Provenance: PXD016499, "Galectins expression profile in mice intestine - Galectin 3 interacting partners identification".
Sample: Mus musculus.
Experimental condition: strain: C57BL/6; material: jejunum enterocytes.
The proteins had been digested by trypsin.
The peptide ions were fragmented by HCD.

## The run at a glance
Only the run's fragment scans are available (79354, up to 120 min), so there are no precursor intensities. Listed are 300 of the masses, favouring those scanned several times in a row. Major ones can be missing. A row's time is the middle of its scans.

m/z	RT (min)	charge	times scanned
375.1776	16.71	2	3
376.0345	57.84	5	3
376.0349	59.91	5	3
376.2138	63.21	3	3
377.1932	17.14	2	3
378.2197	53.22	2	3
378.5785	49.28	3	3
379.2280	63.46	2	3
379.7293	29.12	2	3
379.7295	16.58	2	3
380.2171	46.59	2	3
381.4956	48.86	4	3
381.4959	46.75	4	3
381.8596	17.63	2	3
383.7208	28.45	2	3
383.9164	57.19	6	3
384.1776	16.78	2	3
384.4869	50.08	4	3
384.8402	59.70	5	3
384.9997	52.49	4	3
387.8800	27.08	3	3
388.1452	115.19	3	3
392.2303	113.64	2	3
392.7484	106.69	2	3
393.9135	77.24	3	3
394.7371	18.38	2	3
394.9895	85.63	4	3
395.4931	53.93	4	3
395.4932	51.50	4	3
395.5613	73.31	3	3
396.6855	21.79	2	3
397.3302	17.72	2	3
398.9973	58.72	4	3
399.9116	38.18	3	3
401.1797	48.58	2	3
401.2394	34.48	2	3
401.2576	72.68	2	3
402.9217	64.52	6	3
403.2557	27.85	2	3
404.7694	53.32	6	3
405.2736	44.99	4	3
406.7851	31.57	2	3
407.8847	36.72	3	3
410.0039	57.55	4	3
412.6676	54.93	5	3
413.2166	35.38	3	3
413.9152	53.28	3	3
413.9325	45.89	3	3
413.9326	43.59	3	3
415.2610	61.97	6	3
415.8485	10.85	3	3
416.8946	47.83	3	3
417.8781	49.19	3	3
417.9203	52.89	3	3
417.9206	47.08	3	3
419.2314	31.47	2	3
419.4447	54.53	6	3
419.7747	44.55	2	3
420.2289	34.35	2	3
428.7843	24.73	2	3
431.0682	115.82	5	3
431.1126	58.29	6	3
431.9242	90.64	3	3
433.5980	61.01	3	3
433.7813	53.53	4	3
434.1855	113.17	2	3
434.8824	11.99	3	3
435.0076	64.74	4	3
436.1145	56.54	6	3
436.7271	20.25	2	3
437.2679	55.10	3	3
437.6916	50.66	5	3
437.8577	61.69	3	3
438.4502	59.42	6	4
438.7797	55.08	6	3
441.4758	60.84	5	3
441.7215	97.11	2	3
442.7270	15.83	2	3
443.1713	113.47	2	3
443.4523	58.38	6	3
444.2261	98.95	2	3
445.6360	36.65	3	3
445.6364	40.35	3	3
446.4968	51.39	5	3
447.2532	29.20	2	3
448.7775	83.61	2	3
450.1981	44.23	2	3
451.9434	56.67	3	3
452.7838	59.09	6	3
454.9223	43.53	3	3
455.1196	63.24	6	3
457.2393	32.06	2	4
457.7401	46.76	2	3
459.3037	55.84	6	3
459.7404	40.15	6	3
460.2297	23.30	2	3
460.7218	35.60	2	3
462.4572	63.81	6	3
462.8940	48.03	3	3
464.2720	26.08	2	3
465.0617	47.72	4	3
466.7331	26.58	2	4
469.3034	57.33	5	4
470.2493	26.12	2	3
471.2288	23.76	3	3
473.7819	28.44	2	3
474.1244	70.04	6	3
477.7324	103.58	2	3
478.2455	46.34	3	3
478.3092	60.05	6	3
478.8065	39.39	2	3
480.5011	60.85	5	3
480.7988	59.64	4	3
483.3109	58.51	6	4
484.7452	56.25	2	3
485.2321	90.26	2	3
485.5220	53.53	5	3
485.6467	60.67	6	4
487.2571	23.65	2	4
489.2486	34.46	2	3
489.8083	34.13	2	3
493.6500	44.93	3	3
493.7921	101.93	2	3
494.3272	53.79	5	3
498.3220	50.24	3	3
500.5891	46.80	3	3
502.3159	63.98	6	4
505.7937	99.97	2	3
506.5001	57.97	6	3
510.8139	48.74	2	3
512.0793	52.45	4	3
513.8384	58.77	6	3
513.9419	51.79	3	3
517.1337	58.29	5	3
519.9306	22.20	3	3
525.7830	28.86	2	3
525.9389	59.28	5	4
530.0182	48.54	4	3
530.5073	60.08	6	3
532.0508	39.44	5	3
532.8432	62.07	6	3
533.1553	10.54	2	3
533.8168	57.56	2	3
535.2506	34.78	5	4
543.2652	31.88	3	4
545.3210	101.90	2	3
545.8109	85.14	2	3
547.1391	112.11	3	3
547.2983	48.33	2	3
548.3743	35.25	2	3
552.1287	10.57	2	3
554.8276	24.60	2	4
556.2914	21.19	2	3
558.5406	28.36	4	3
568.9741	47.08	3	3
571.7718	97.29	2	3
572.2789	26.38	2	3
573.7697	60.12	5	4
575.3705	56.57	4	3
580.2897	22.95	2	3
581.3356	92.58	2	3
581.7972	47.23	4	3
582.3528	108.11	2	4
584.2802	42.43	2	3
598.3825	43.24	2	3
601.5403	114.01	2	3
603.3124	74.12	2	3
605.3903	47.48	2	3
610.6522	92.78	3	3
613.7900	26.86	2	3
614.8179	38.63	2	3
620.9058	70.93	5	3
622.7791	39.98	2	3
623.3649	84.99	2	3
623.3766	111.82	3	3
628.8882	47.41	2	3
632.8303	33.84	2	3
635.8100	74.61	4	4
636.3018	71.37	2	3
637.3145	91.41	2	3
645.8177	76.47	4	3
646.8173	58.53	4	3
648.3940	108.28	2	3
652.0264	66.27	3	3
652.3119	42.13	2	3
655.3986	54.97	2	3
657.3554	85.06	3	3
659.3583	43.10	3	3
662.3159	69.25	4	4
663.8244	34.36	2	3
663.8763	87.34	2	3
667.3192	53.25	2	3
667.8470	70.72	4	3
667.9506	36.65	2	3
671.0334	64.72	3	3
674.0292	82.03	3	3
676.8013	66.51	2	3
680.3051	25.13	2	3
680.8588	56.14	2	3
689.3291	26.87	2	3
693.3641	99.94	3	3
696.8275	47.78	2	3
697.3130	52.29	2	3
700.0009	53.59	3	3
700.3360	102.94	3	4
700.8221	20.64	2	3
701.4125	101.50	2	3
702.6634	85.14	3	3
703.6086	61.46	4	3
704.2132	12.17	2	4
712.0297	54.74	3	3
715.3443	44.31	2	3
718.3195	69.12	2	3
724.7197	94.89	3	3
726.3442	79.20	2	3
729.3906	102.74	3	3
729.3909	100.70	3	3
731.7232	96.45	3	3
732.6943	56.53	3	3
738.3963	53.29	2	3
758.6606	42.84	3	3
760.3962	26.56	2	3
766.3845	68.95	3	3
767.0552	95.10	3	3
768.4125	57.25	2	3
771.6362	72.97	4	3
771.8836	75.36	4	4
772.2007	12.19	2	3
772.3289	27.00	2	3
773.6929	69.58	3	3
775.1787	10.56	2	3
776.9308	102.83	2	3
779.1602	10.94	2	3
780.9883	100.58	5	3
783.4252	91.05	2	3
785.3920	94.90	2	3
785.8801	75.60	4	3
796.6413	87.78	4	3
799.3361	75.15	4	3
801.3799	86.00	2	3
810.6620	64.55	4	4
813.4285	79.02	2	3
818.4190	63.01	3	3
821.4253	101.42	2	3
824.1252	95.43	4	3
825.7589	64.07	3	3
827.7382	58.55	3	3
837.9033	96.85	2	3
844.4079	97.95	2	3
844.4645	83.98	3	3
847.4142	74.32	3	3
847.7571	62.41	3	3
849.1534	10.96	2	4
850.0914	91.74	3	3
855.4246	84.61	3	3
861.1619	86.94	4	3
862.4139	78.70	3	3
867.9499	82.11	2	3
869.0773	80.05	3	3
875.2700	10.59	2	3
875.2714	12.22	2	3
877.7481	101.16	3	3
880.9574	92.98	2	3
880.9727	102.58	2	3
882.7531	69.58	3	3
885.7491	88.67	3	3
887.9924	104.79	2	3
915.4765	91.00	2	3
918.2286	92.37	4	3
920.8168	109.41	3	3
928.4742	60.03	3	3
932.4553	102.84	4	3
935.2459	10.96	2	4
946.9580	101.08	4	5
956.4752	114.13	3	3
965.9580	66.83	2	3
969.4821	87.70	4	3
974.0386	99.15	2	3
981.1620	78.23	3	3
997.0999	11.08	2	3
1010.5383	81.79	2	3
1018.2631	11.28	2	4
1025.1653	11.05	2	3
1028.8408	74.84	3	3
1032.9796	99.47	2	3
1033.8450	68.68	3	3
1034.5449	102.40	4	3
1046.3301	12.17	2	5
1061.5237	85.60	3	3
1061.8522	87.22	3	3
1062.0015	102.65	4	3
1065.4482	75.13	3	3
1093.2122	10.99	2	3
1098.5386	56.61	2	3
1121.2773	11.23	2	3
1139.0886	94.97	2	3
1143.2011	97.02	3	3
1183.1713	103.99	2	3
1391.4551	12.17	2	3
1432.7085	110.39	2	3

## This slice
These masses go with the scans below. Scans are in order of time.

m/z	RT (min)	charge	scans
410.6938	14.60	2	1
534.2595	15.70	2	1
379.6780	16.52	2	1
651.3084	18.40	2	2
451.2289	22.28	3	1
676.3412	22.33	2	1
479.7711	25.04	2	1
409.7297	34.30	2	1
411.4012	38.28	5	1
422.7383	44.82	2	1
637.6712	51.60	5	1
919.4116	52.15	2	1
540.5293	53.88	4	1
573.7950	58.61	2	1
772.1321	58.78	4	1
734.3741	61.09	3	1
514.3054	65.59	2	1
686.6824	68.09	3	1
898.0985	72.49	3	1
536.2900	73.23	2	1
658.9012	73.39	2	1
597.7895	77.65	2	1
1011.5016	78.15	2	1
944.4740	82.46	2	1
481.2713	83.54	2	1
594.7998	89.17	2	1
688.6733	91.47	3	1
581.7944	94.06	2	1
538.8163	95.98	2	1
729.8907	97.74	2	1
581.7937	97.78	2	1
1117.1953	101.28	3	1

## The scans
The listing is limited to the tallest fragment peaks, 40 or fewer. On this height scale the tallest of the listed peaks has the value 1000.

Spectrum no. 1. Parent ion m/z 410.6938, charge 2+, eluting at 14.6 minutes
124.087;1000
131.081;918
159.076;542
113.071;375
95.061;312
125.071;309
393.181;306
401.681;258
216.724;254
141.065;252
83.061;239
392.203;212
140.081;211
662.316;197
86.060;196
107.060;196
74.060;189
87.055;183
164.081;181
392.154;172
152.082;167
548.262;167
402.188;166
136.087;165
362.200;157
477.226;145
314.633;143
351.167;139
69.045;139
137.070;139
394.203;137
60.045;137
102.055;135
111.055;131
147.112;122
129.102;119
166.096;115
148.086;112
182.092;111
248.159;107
Call: GTNADNTK
ID confidence: 99%
Peak identities:
ion	m/z
T immonium	74.06
N immonium	87.06
y1-H2O	129.10
a2	131.08
b2-H2O	141.07
y1	147.11
b2	159.08
y2	248.16
y3	362.20
parent-H2O 2+	401.68
y4	477.23
y5	548.26
y6	662.32

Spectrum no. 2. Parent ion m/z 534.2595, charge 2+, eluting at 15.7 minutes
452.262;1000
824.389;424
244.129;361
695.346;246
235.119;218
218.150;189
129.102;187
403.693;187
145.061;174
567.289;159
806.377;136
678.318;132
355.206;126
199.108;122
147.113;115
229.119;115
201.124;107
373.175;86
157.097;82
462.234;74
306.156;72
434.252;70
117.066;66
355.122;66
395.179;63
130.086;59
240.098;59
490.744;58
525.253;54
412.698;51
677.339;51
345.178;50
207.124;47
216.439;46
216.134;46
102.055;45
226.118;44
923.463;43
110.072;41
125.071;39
Call: SGVEQDPHAK
ID confidence: 99%
Peak identities:
ion	m/z
E immonium	102.06
H immonium	110.07
a2	117.07
y1-H2O	129.10
y1-NH3	130.09
b2	145.06
y1	147.11
internal-GV	157.10
y2-NH3	201.12
internal-PH-CO	207.12
a3	216.13
y2	218.15
b3-H2O	226.12
internal-VE	229.12
internal-PH	235.12
b3	244.13
internal-PHA	306.16
a4	345.18
y3	355.21
b4	373.18
y7-H2O 2+	403.69
y7 2+	412.70
y4-H2O	434.25
y4	452.26
y8 2+	462.23
y9 2+	490.74
parent-H2O 2+	525.25
y5	567.29
y6-H2O	677.34
y6-NH3	678.32
y6	695.35
y7-H2O	806.38
y7	824.39
y8	923.46

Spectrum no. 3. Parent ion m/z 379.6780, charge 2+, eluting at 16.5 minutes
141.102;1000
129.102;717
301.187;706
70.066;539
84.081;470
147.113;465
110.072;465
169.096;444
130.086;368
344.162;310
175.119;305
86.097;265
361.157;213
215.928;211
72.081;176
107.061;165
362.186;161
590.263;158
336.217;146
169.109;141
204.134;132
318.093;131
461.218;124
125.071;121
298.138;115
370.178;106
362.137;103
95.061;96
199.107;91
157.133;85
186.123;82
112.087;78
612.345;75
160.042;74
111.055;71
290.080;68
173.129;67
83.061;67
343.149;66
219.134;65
Call: (+26.02)-AAEC(+57.02)PGK
ID confidence: 85%
Peak identities:
ion	m/z
P immonium	70.07
K-NH3 immonium	84.08
y1-H2O	129.10
y1-NH3	130.09
a2	141.10
y1	147.11
b2	169.10
y2-H2O	186.12
y2	204.13
internal-EC(+57.02)	290.08
b3	298.14
y3	301.19
y4	461.22
y5	590.26

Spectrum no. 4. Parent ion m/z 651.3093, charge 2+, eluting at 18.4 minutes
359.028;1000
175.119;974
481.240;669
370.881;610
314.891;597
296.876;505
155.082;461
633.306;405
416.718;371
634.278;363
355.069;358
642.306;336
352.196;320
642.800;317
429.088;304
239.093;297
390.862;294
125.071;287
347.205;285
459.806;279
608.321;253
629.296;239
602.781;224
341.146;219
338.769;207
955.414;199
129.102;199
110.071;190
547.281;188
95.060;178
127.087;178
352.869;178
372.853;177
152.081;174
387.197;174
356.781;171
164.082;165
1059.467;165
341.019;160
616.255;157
Call: (+26.02)-AGADEERAETAR
ID confidence: 85%
Peak identities:
ion	m/z
a2	127.09
b2	155.08
y1	175.12
b4	341.15
y3	347.21
y6 2+	352.20
y7 2+	416.72
y8 2+	481.24
y5	547.28
y11 2+	602.78
parent-H2O 2+	642.31
parent-NH3 2+	642.80
b9	955.41
y9-NH3	1059.47

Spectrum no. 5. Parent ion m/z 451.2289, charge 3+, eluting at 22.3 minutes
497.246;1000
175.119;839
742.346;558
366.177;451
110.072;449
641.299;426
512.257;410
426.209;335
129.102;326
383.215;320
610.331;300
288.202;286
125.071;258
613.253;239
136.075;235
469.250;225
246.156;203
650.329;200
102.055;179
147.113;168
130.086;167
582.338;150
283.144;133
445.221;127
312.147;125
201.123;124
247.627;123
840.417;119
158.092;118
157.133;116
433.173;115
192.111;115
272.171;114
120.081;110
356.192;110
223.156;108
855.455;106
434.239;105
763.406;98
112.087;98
Call: (+26.02)-RDQALTEEHAR
ID confidence: 80%
Peak identities:
ion	m/z
E immonium	102.06
H immonium	110.07
R-NH3 immonium	112.09
y1-NH3	158.09
y1	175.12
y3 2+	192.11
y2	246.16
y4-H2O 2+	247.63
y5-H2O 2+	312.15
b6 2+	356.19
y3	383.22
b3	426.21
parent-H2O 3+	445.22
a4	469.25
b4	497.25
y4	512.26
a5	582.34
b5	610.33
y5	641.30
y6	742.35
b7	840.42

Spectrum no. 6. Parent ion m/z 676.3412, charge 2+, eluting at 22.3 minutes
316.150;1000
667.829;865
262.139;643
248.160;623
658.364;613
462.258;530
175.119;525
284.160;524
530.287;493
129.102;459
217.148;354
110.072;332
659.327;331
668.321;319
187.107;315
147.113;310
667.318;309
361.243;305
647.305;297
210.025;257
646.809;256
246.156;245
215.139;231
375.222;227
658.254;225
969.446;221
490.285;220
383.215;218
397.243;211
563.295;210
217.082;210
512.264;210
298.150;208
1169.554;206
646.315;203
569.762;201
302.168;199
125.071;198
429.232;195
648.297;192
Call: (+26.02)-RDQALTEEHAR
ID confidence: 60%
Peak identities:
ion	m/z
H immonium	110.07
y1	175.12
y2	246.16
b2	298.15
y3	383.22
parent-NH3 2+	667.83
y10	1169.55

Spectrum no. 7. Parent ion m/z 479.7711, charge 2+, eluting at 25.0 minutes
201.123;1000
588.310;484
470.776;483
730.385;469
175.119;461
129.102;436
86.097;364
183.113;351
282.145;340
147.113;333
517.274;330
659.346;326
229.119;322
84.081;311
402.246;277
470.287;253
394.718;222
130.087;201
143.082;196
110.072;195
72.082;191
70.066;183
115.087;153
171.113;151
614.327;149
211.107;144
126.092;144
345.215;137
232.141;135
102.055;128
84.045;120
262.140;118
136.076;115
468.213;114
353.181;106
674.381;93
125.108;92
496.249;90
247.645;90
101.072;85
Call: not identified

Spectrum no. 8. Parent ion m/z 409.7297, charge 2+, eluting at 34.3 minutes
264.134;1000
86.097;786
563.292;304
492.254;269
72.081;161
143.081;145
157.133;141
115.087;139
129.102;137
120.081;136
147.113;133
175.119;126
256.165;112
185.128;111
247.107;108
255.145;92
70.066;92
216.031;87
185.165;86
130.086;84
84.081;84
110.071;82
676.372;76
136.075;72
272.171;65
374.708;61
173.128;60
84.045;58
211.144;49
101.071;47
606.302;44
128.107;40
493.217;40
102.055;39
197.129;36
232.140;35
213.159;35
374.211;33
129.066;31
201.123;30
Call: AALAGYPR
ID confidence: 99%
Peak identities:
ion	m/z
P immonium	70.07
L/I immonium	86.10
internal-AG-CO	101.07
a2	115.09
internal-AG	129.07
Y immonium	136.08
b2	143.08
internal-AL-CO	157.13
y1	175.12
internal-AL	185.13
y2-NH3	255.15
b3	256.17
y2	272.17
y7 2+	374.21
y4	492.25
y5	563.29
y6	676.37

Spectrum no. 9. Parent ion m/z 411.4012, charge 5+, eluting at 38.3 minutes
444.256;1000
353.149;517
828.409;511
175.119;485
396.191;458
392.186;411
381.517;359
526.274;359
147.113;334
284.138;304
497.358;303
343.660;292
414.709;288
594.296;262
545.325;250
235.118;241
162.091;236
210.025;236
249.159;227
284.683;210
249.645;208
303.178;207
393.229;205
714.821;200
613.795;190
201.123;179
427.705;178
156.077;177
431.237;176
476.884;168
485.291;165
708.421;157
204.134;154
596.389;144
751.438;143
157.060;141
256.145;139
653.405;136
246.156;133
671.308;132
Call: unknown

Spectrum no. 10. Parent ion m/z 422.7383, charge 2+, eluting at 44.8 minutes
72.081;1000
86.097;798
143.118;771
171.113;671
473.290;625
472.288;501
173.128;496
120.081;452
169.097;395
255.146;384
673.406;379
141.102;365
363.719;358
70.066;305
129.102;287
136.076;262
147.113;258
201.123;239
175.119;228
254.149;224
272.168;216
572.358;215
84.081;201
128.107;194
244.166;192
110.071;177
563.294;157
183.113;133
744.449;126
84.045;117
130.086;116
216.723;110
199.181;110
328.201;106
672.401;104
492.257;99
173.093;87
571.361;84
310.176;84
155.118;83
Compared with scan 8, this peptide measures about 26.02 Da heavier. The peaks in common include that scan's y1, y2, y4 and y5. Moved by the same mass: scan 8's b2 to 169.10.
Call: (+26.02)-AALAGYPR
ID confidence: 80%
Peak identities:
ion	m/z
P immonium	70.07
L/I immonium	86.10
Y immonium	136.08
a2	141.10
b2	169.10
y1	175.12
y2-NH3	255.15
y2	272.17
y4	492.26
y5	563.29

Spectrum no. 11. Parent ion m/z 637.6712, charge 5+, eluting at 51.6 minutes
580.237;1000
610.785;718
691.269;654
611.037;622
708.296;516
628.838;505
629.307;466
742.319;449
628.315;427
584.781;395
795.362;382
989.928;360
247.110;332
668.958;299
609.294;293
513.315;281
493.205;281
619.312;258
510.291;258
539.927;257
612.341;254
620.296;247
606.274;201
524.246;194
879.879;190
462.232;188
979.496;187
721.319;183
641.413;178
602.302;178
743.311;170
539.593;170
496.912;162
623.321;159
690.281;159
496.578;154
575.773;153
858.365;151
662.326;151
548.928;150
Call: not identified

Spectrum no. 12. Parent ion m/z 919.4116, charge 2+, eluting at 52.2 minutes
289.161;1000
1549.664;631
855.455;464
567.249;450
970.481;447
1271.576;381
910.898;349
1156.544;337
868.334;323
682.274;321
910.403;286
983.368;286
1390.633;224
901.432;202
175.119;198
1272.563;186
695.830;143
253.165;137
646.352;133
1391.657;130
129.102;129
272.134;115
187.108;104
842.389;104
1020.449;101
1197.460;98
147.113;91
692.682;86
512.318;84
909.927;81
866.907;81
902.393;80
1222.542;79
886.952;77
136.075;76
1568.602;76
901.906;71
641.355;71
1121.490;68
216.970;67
Call: IRLEEVDDADDYDNR
ID confidence: 99%
Peak identities:
ion	m/z
Y immonium	136.08
y1	175.12
b2-NH3	253.17
y2-NH3	272.13
y2	289.16
b4	512.32
y4	567.25
b5	641.36
y5	682.27
b7	855.46
y7	868.33
parent-H2O 2+	910.40
parent-NH3 2+	910.90
b8	970.48
y8	983.37
b10	1156.54
y10	1197.46
b11	1271.58
b13	1549.66

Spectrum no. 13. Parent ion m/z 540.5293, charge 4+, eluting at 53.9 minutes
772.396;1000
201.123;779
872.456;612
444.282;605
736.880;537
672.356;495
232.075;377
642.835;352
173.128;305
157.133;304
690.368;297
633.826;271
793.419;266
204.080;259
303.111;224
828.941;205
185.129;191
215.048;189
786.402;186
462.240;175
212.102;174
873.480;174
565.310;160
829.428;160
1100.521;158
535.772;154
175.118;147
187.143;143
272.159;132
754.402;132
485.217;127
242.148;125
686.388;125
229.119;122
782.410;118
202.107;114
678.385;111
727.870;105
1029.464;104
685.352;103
Call: AC(+57.02)ALSIAESC(+57.02)RPGDKVPSIK
ID confidence: 90%
Peak identities:
ion	m/z
internal-AL-CO	157.13
internal-LS-CO	173.13
internal-AL	185.13
internal-LS	201.12
a2	204.08
b2	232.08
internal-ALS	272.16
b3	303.11
y4	444.28
b5-H2O	485.22
y12 2+	672.36
y13-H2O 2+	727.87
y13 2+	736.88
y14 2+	772.40
y15 2+	828.94
y16 2+	872.46

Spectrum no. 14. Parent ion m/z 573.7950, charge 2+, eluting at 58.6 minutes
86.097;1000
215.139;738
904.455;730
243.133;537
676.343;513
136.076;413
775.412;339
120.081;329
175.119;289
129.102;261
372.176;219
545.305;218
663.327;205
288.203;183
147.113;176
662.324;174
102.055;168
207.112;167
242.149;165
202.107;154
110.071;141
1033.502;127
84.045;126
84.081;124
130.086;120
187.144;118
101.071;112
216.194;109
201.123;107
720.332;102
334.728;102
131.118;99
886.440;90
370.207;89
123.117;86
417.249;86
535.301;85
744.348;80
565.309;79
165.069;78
Call: LEEVMQELR
ID confidence: 99%
Peak identities:
ion	m/z
E-H2O immonium	84.05
L/I immonium	86.10
Q immonium	101.07
E immonium	102.06
y1	175.12
a2	215.14
b2	243.13
y2	288.20
b3	372.18
y3	417.25
y4	545.31
y5	676.34
y6	775.41
y7-H2O	886.44
y7	904.46
y8	1033.50

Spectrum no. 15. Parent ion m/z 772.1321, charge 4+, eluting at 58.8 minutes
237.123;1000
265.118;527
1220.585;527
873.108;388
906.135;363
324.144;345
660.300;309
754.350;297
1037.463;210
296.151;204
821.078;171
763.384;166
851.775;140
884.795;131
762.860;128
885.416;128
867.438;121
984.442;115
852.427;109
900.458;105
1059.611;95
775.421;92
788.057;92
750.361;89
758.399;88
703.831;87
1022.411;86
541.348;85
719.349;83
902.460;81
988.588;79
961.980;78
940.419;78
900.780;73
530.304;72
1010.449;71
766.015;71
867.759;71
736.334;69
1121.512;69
Call: unassigned

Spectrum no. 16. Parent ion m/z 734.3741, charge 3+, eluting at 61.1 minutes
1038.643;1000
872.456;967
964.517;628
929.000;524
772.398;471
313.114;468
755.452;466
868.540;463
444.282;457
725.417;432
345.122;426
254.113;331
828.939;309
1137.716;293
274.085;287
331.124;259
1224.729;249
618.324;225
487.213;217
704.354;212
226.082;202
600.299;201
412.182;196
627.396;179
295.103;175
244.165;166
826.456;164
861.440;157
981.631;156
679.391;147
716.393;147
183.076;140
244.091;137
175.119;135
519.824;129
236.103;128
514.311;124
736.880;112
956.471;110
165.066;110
Call: (+42.01)-AC(+57.02)ALSIAESC(+57.02)RPGDKVPSIK
ID confidence: 35%
Peak identities:
ion	m/z
b2	274.09
b3	345.12
y4	444.28
y13 2+	736.88
y14 2+	772.40
y15 2+	828.94
y16 2+	872.46
y17 2+	929.00
y18 2+	964.52

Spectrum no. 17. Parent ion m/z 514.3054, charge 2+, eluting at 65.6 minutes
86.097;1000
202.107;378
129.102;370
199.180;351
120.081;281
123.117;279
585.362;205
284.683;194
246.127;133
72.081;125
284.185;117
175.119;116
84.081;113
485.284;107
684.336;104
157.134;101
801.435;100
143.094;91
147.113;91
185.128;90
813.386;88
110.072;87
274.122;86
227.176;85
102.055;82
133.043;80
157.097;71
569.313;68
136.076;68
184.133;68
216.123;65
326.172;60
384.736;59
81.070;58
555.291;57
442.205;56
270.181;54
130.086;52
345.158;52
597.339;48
Call: IITDPDILK
ID confidence: 90%
Peak identities:
ion	m/z
K-NH3 immonium	84.08
L/I immonium	86.10
y1-H2O	129.10
y1-NH3	130.09
y1	147.11
a2	199.18
b2	227.18
internal-PDI	326.17
y5	585.36
y7	801.44

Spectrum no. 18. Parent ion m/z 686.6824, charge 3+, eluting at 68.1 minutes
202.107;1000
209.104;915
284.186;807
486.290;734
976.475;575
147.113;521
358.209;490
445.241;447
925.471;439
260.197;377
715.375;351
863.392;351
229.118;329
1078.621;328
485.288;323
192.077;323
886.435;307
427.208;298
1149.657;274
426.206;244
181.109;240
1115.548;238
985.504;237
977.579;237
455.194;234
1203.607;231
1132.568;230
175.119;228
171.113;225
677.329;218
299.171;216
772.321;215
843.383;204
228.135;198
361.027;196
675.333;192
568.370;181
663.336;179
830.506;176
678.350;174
Call: AHGFEETHATFLQTDLLK
ID confidence: 99%
Peak identities:
ion	m/z
y1	147.11
a2	181.11
b2	209.10
y2	260.20
b8 2+	455.19
b7	772.32
y7	830.51
b15 2+	843.38
y16 2+	925.47
y8	977.58
y17-NH3 2+	985.50
y9	1078.62
y10	1149.66

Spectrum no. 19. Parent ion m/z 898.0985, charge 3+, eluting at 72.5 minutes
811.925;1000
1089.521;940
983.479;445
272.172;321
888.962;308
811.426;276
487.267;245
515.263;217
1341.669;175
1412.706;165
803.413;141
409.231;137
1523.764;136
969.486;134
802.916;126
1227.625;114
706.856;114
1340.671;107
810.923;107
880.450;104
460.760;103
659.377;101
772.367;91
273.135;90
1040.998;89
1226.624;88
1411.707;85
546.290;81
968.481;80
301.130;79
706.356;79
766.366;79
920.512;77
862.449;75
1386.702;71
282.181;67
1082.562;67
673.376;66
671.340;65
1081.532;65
Call: ITYHPDGPEGQAYEVDFTPPFRR
ID confidence: 60%
Peak identities:
ion	m/z
y7 2+	460.76
a4	487.27
b4	515.26
y20 3+	772.37
y7	920.51
y17 2+	983.48
y18 2+	1041.00
y19 2+	1089.52

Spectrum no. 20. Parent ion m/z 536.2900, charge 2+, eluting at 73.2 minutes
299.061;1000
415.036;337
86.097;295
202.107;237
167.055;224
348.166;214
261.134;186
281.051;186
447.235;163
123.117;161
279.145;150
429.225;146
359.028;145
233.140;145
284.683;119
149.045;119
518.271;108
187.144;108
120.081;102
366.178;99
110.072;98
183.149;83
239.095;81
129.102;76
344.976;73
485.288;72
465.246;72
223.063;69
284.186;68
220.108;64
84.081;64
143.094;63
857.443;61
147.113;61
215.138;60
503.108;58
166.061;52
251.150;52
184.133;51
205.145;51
Call: ITSFSEFIK
ID confidence: 90%
Peak identities:
ion	m/z
K-NH3 immonium	84.08
L/I immonium	86.10
F immonium	120.08
y1-H2O	129.10
y1	147.11
a2	187.14
b2	215.14
y7 2+	429.23
y7	857.44

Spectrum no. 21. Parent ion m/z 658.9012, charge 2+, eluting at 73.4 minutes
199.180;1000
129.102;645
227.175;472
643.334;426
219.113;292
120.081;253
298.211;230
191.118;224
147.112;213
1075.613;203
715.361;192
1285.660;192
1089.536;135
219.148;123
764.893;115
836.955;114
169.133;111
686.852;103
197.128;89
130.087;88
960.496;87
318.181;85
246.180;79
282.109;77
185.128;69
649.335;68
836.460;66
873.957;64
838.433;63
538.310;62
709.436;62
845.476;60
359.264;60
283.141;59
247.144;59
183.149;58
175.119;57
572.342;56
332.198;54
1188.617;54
Call: IKPSLIVDYLR
ID confidence: 60%
Peak identities:
ion	m/z
y1	175.12
y9 2+	538.31
y9	1075.61

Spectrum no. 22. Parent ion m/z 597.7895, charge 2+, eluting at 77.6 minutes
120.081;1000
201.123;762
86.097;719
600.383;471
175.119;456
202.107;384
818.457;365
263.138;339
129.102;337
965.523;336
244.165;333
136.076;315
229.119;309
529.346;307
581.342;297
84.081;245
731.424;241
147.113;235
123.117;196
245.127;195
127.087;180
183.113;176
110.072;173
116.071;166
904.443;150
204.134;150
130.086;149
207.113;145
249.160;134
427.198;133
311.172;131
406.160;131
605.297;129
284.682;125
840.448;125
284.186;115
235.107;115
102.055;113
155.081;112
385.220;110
Call: (+42.01)-TFDAIVM(+15.99)DPK
ID confidence: 70%
Peak identities:
ion	m/z
K-NH3 immonium	84.08
L/I immonium	86.10
a1	116.07
F immonium	120.08
y1-H2O	129.10
y1-NH3	130.09
y1	147.11
y2	244.17
a2	263.14
b3	406.16
y5	605.30
y8-CH4SO	840.45
y8	904.44

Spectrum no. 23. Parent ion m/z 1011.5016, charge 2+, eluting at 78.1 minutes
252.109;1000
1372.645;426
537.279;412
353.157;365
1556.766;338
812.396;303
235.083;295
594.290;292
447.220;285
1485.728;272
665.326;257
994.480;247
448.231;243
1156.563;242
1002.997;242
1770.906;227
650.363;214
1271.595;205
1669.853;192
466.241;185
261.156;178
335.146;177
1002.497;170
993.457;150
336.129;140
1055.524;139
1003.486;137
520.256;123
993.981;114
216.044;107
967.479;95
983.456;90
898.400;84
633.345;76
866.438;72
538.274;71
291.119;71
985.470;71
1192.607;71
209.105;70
Call: NHTLALTDTGSVFAFGENK
ID confidence: 99%
Peak identities:
ion	m/z
b2-NH3	235.08
b2	252.11
y2	261.16
b3-H2O	335.15
b3-NH3	336.13
b3	353.16
y4	447.22
b4-H2O	448.23
b4	466.24
b5-NH3	520.26
b5	537.28
y5	594.29
b6	650.36
y6	665.33
y7	812.40
b8	866.44
b9	967.48
parent-H2O 2+	1002.50
parent-NH3 2+	1003.00
y10	1055.52
y11	1156.56
b12-H2O	1192.61
y12	1271.60
y13	1372.65
y14	1485.73
y15	1556.77
y16	1669.85
y17	1770.91

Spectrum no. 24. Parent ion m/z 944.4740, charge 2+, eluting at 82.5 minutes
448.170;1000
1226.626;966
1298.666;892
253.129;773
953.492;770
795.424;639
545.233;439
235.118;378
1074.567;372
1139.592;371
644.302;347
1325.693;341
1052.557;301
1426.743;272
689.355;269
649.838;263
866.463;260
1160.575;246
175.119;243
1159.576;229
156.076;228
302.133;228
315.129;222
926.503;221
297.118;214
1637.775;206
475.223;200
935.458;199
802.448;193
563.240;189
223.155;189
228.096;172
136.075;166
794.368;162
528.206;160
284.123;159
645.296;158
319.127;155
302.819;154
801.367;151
Call: (+42.01)-ANSFTVSSVSAPSWLHR
ID confidence: 80%
Peak identities:
ion	m/z
y1	175.12
b2	228.10
b3-H2O	297.12
b3	315.13
b5-H2O	545.23
b5	563.24
b6-H2O	644.30
y6	795.42
y7	866.46
y8	953.49
y9	1052.56
y10	1139.59
y11	1226.63
y12	1325.69
y13	1426.74

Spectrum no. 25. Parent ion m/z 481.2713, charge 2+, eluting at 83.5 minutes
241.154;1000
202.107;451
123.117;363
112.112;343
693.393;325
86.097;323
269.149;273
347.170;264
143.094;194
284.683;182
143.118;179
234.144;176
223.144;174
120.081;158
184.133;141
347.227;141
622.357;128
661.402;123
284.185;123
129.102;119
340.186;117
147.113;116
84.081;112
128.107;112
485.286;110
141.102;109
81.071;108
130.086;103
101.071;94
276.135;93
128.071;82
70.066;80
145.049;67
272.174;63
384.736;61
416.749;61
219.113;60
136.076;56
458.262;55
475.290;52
Call: (+26.02)-ELAFQISK
ID confidence: 85%
Peak identities:
ion	m/z
K-NH3 immonium	84.08
L/I immonium	86.10
Q immonium	101.07
F immonium	120.08
a1	128.07
y1-H2O	129.10
y1-NH3	130.09
y1	147.11
internal-AF	219.11
y2	234.14
a2	241.15
b2	269.15
internal-FQ	276.14
b3	340.19
internal-AFQ	347.17
y3	347.23
y4-NH3	458.26
y4	475.29
y5	622.36
y6	693.39

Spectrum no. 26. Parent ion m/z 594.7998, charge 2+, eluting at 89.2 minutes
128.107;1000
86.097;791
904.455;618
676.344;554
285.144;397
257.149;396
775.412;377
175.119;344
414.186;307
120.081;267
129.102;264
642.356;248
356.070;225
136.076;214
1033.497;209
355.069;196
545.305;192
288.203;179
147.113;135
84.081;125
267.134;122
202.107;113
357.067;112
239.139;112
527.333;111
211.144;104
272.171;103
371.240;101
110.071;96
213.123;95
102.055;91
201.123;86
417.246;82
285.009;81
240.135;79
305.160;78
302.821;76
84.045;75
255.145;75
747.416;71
Relative to scan 14, this peptide measures about 42.01 Da heavier. Recurring here: that scan's y1, y2, y3, y4, y5, y6, y7 and y8. Shifted by that mass: that scan's b2 to 285.14, b3 to 414.19.
Call: (+42.01)-LEEVMQELR
ID confidence: 85%
Peak identities:
ion	m/z
E-H2O immonium	84.05
L/I immonium	86.10
E immonium	102.06
a1	128.11
y1	175.12
a2	257.15
b2-H2O	267.13
b2	285.14
y2	288.20
b3	414.19
y3	417.25
y4	545.31
y5	676.34
y6	775.41
y7	904.46
y8	1033.50

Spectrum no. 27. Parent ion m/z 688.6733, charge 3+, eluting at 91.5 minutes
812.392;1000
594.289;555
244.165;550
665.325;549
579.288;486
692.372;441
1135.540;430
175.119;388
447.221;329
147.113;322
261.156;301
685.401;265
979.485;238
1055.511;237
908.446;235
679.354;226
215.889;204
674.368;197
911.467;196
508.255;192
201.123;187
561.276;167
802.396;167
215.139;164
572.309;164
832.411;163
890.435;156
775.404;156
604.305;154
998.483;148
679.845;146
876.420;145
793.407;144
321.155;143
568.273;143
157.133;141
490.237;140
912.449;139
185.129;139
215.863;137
Against scan 23, the neutral mass is about 42.01 Da heavier. Shared peaks include scan 23's y2, y4, y5, y6, y7 and y10. Shifted by that mass: scan 23's b4 to 508.26, b5 to 579.29, b6 to 692.37, b8 to 908.45.
Call: (+42.01)-NHTLALTDTGSVFAFGENK
ID confidence: 90%
Peak identities:
ion	m/z
y1	147.11
internal-LA-CO	157.13
internal-LA	185.13
internal-TL	215.14
y2	261.16
y4	447.22
b4-H2O	490.24
b4	508.26
b5-H2O	561.28
b11-H2O 2+	568.27
b5	579.29
y5	594.29
y6	665.33
b6-H2O	674.37
b6	692.37
b7-H2O	775.40
y7	812.39
b8-H2O	890.44
b8	908.45
y8	911.47
y9	998.48
y10	1055.51
b11-H2O	1135.54

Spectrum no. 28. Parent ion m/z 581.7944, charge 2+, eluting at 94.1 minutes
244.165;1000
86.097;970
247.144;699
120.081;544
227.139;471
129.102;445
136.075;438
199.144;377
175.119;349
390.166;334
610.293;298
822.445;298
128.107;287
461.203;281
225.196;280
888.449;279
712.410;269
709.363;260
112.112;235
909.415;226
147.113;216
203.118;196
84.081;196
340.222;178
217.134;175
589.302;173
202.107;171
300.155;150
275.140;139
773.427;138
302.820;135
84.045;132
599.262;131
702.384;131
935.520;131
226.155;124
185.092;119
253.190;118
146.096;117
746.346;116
Call: (+26.02)-TFDAIVMDPK
ID confidence: 85%
Peak identities:
ion	m/z
K-NH3 immonium	84.08
L/I immonium	86.10
F immonium	120.08
y1-H2O	129.10
y1	147.11
y2-H2O	226.16
y2-NH3	227.14
y2	244.17
a2	247.14
b2	275.14
internal-DAI	300.16
b3	390.17
b4	461.20
y5	589.30
y6	702.38
y7	773.43
y8	888.45

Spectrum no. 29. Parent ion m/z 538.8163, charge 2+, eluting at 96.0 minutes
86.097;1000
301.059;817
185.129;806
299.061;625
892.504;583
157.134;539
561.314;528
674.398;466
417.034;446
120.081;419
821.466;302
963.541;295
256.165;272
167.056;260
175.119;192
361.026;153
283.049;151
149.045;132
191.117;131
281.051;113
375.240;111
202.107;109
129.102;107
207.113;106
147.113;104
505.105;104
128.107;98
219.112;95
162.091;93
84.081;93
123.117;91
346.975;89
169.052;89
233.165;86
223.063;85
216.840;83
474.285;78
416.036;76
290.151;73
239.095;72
Call: IAAFISWLR
ID confidence: 99%
Peak identities:
ion	m/z
L/I immonium	86.10
F immonium	120.08
a2	157.13
y1	175.12
b2	185.13
internal-AF-CO	191.12
internal-AF	219.11
b3	256.17
internal-AAF	290.15
y3	474.29
y4	561.31
y5	674.40
y6	821.47
y7	892.50
y8	963.54

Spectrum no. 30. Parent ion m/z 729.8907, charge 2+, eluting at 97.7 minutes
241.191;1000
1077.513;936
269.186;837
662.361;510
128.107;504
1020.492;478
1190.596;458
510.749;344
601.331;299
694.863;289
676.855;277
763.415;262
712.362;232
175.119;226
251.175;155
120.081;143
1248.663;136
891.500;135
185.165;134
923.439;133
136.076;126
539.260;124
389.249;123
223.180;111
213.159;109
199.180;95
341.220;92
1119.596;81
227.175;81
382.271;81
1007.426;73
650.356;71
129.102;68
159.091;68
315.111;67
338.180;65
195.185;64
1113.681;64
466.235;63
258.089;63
Call: (+42.01)-LLLGPC(+57.02)TPVQYR
ID confidence: 75%
Peak identities:
ion	m/z
a1	128.11
Y immonium	136.08
y1	175.12
internal-LL-CO	199.18
internal-LL	227.18
a2	241.19
b2-H2O	251.18
internal-PC(+57.02)	258.09
b2	269.19
internal-GPC(+57.02)	315.11
y2	338.18
b3	382.27
y3	466.24
y8 2+	510.75
y9 2+	539.26
y5	662.36
y6	763.42
y7	923.44
y8	1020.49
y9	1077.51
y10	1190.60

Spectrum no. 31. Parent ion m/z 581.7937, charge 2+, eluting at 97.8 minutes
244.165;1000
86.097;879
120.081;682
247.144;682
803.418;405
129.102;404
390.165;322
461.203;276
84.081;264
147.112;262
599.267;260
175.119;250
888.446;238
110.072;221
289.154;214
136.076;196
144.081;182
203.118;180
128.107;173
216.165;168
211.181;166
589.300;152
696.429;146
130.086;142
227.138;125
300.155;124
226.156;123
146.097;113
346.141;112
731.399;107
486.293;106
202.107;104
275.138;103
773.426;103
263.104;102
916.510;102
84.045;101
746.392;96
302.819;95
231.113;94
The same precursor as scan 28, but 4 min later. Shared peaks include scan 28's b2, b3, b4, y1, y2, y5, y7 and y8.
Call: (+26.02)-TFDAIVMDPK
ID confidence: 90%
Peak identities:
ion	m/z
K-NH3 immonium	84.08
L/I immonium	86.10
F immonium	120.08
y1-H2O	129.10
y1-NH3	130.09
y1	147.11
y2-H2O	226.16
y2-NH3	227.14
y2	244.17
a2	247.14
internal-FD	263.10
b2	275.14
internal-DAI	300.16
internal-VMD	346.14
b3	390.17
b4	461.20
y5	589.30
y7	773.43
y8	888.45

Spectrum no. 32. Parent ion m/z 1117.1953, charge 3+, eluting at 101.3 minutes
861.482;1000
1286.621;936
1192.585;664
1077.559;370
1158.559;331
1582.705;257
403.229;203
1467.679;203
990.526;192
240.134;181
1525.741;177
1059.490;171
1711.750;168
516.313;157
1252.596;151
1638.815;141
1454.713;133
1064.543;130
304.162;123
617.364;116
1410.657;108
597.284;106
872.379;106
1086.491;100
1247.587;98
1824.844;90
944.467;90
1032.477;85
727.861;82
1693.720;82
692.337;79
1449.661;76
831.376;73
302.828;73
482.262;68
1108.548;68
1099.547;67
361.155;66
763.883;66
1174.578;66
Call: TVC(+57.02)IYGHLDVQPAALEDGW(+31.99)DSEPFTLVER
ID confidence: 90%
Peak identities:
ion	m/z
internal-PAA	240.13
y2	304.16
b3	361.16
y3	403.23
internal-PAALE	482.26
y4	516.31
internal-PAALED	597.28
y5	617.36
b12 2+	692.34
b13 2+	727.86
b7	831.38
y7	861.48
b8	944.47
y8	990.53
y18 2+	1032.48
b9	1059.49
y9	1077.56
b10	1158.56
y10-H2O	1174.58
y10	1192.59
b11	1286.62
y11	1410.66
y12-H2O	1449.66
b13	1454.71
y12	1467.68
b14	1525.74
y13	1582.71
b15	1638.82
y14-H2O	1693.72
y14	1711.75
y15	1824.84

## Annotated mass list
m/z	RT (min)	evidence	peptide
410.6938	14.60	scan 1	GTNADNTK
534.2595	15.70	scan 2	SGVEQDPHAK
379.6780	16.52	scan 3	(+26.02)-AAEC(+57.02)PGK
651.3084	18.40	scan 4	(+26.02)-AGADEERAETAR
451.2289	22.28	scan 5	(+26.02)-RDQALTEEHAR (uncertain)
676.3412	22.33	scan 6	(+26.02)-RDQALTEEHAR (uncertain)
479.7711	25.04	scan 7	unassigned
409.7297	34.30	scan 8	AALAGYPR
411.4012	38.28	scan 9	unassigned
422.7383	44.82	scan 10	(+26.02)-AALAGYPR (uncertain)
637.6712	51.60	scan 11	unassigned
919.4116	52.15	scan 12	IRLEEVDDADDYDNR
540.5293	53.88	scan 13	AC(+57.02)ALSIAESC(+57.02)RPGDKVPSIK
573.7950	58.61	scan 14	LEEVMQELR
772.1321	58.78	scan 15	unassigned
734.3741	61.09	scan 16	(+42.01)-AC(+57.02)ALSIAESC(+57.02)RPGDKVPSIK (only a guess)
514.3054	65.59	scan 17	IITDPDILK
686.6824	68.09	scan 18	AHGFEETHATFLQTDLLK
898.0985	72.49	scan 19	ITYHPDGPEGQAYEVDFTPPFRR (uncertain)
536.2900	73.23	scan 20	ITSFSEFIK
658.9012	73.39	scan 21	IKPSLIVDYLR (uncertain)
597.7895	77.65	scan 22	(+42.01)-TFDAIVM(+15.99)DPK (uncertain)
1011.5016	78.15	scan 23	NHTLALTDTGSVFAFGENK
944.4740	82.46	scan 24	(+42.01)-ANSFTVSSVSAPSWLHR (uncertain)
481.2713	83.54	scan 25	(+26.02)-ELAFQISK
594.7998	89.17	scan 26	(+42.01)-LEEVMQELR
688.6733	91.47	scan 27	(+42.01)-NHTLALTDTGSVFAFGENK
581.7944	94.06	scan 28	(+26.02)-TFDAIVMDPK
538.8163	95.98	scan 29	IAAFISWLR
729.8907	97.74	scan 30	(+42.01)-LLLGPC(+57.02)TPVQYR (uncertain)
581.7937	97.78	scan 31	(+26.02)-TFDAIVMDPK
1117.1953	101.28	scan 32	TVC(+57.02)IYGHLDVQPAALEDGW(+31.99)DSEPFTLVER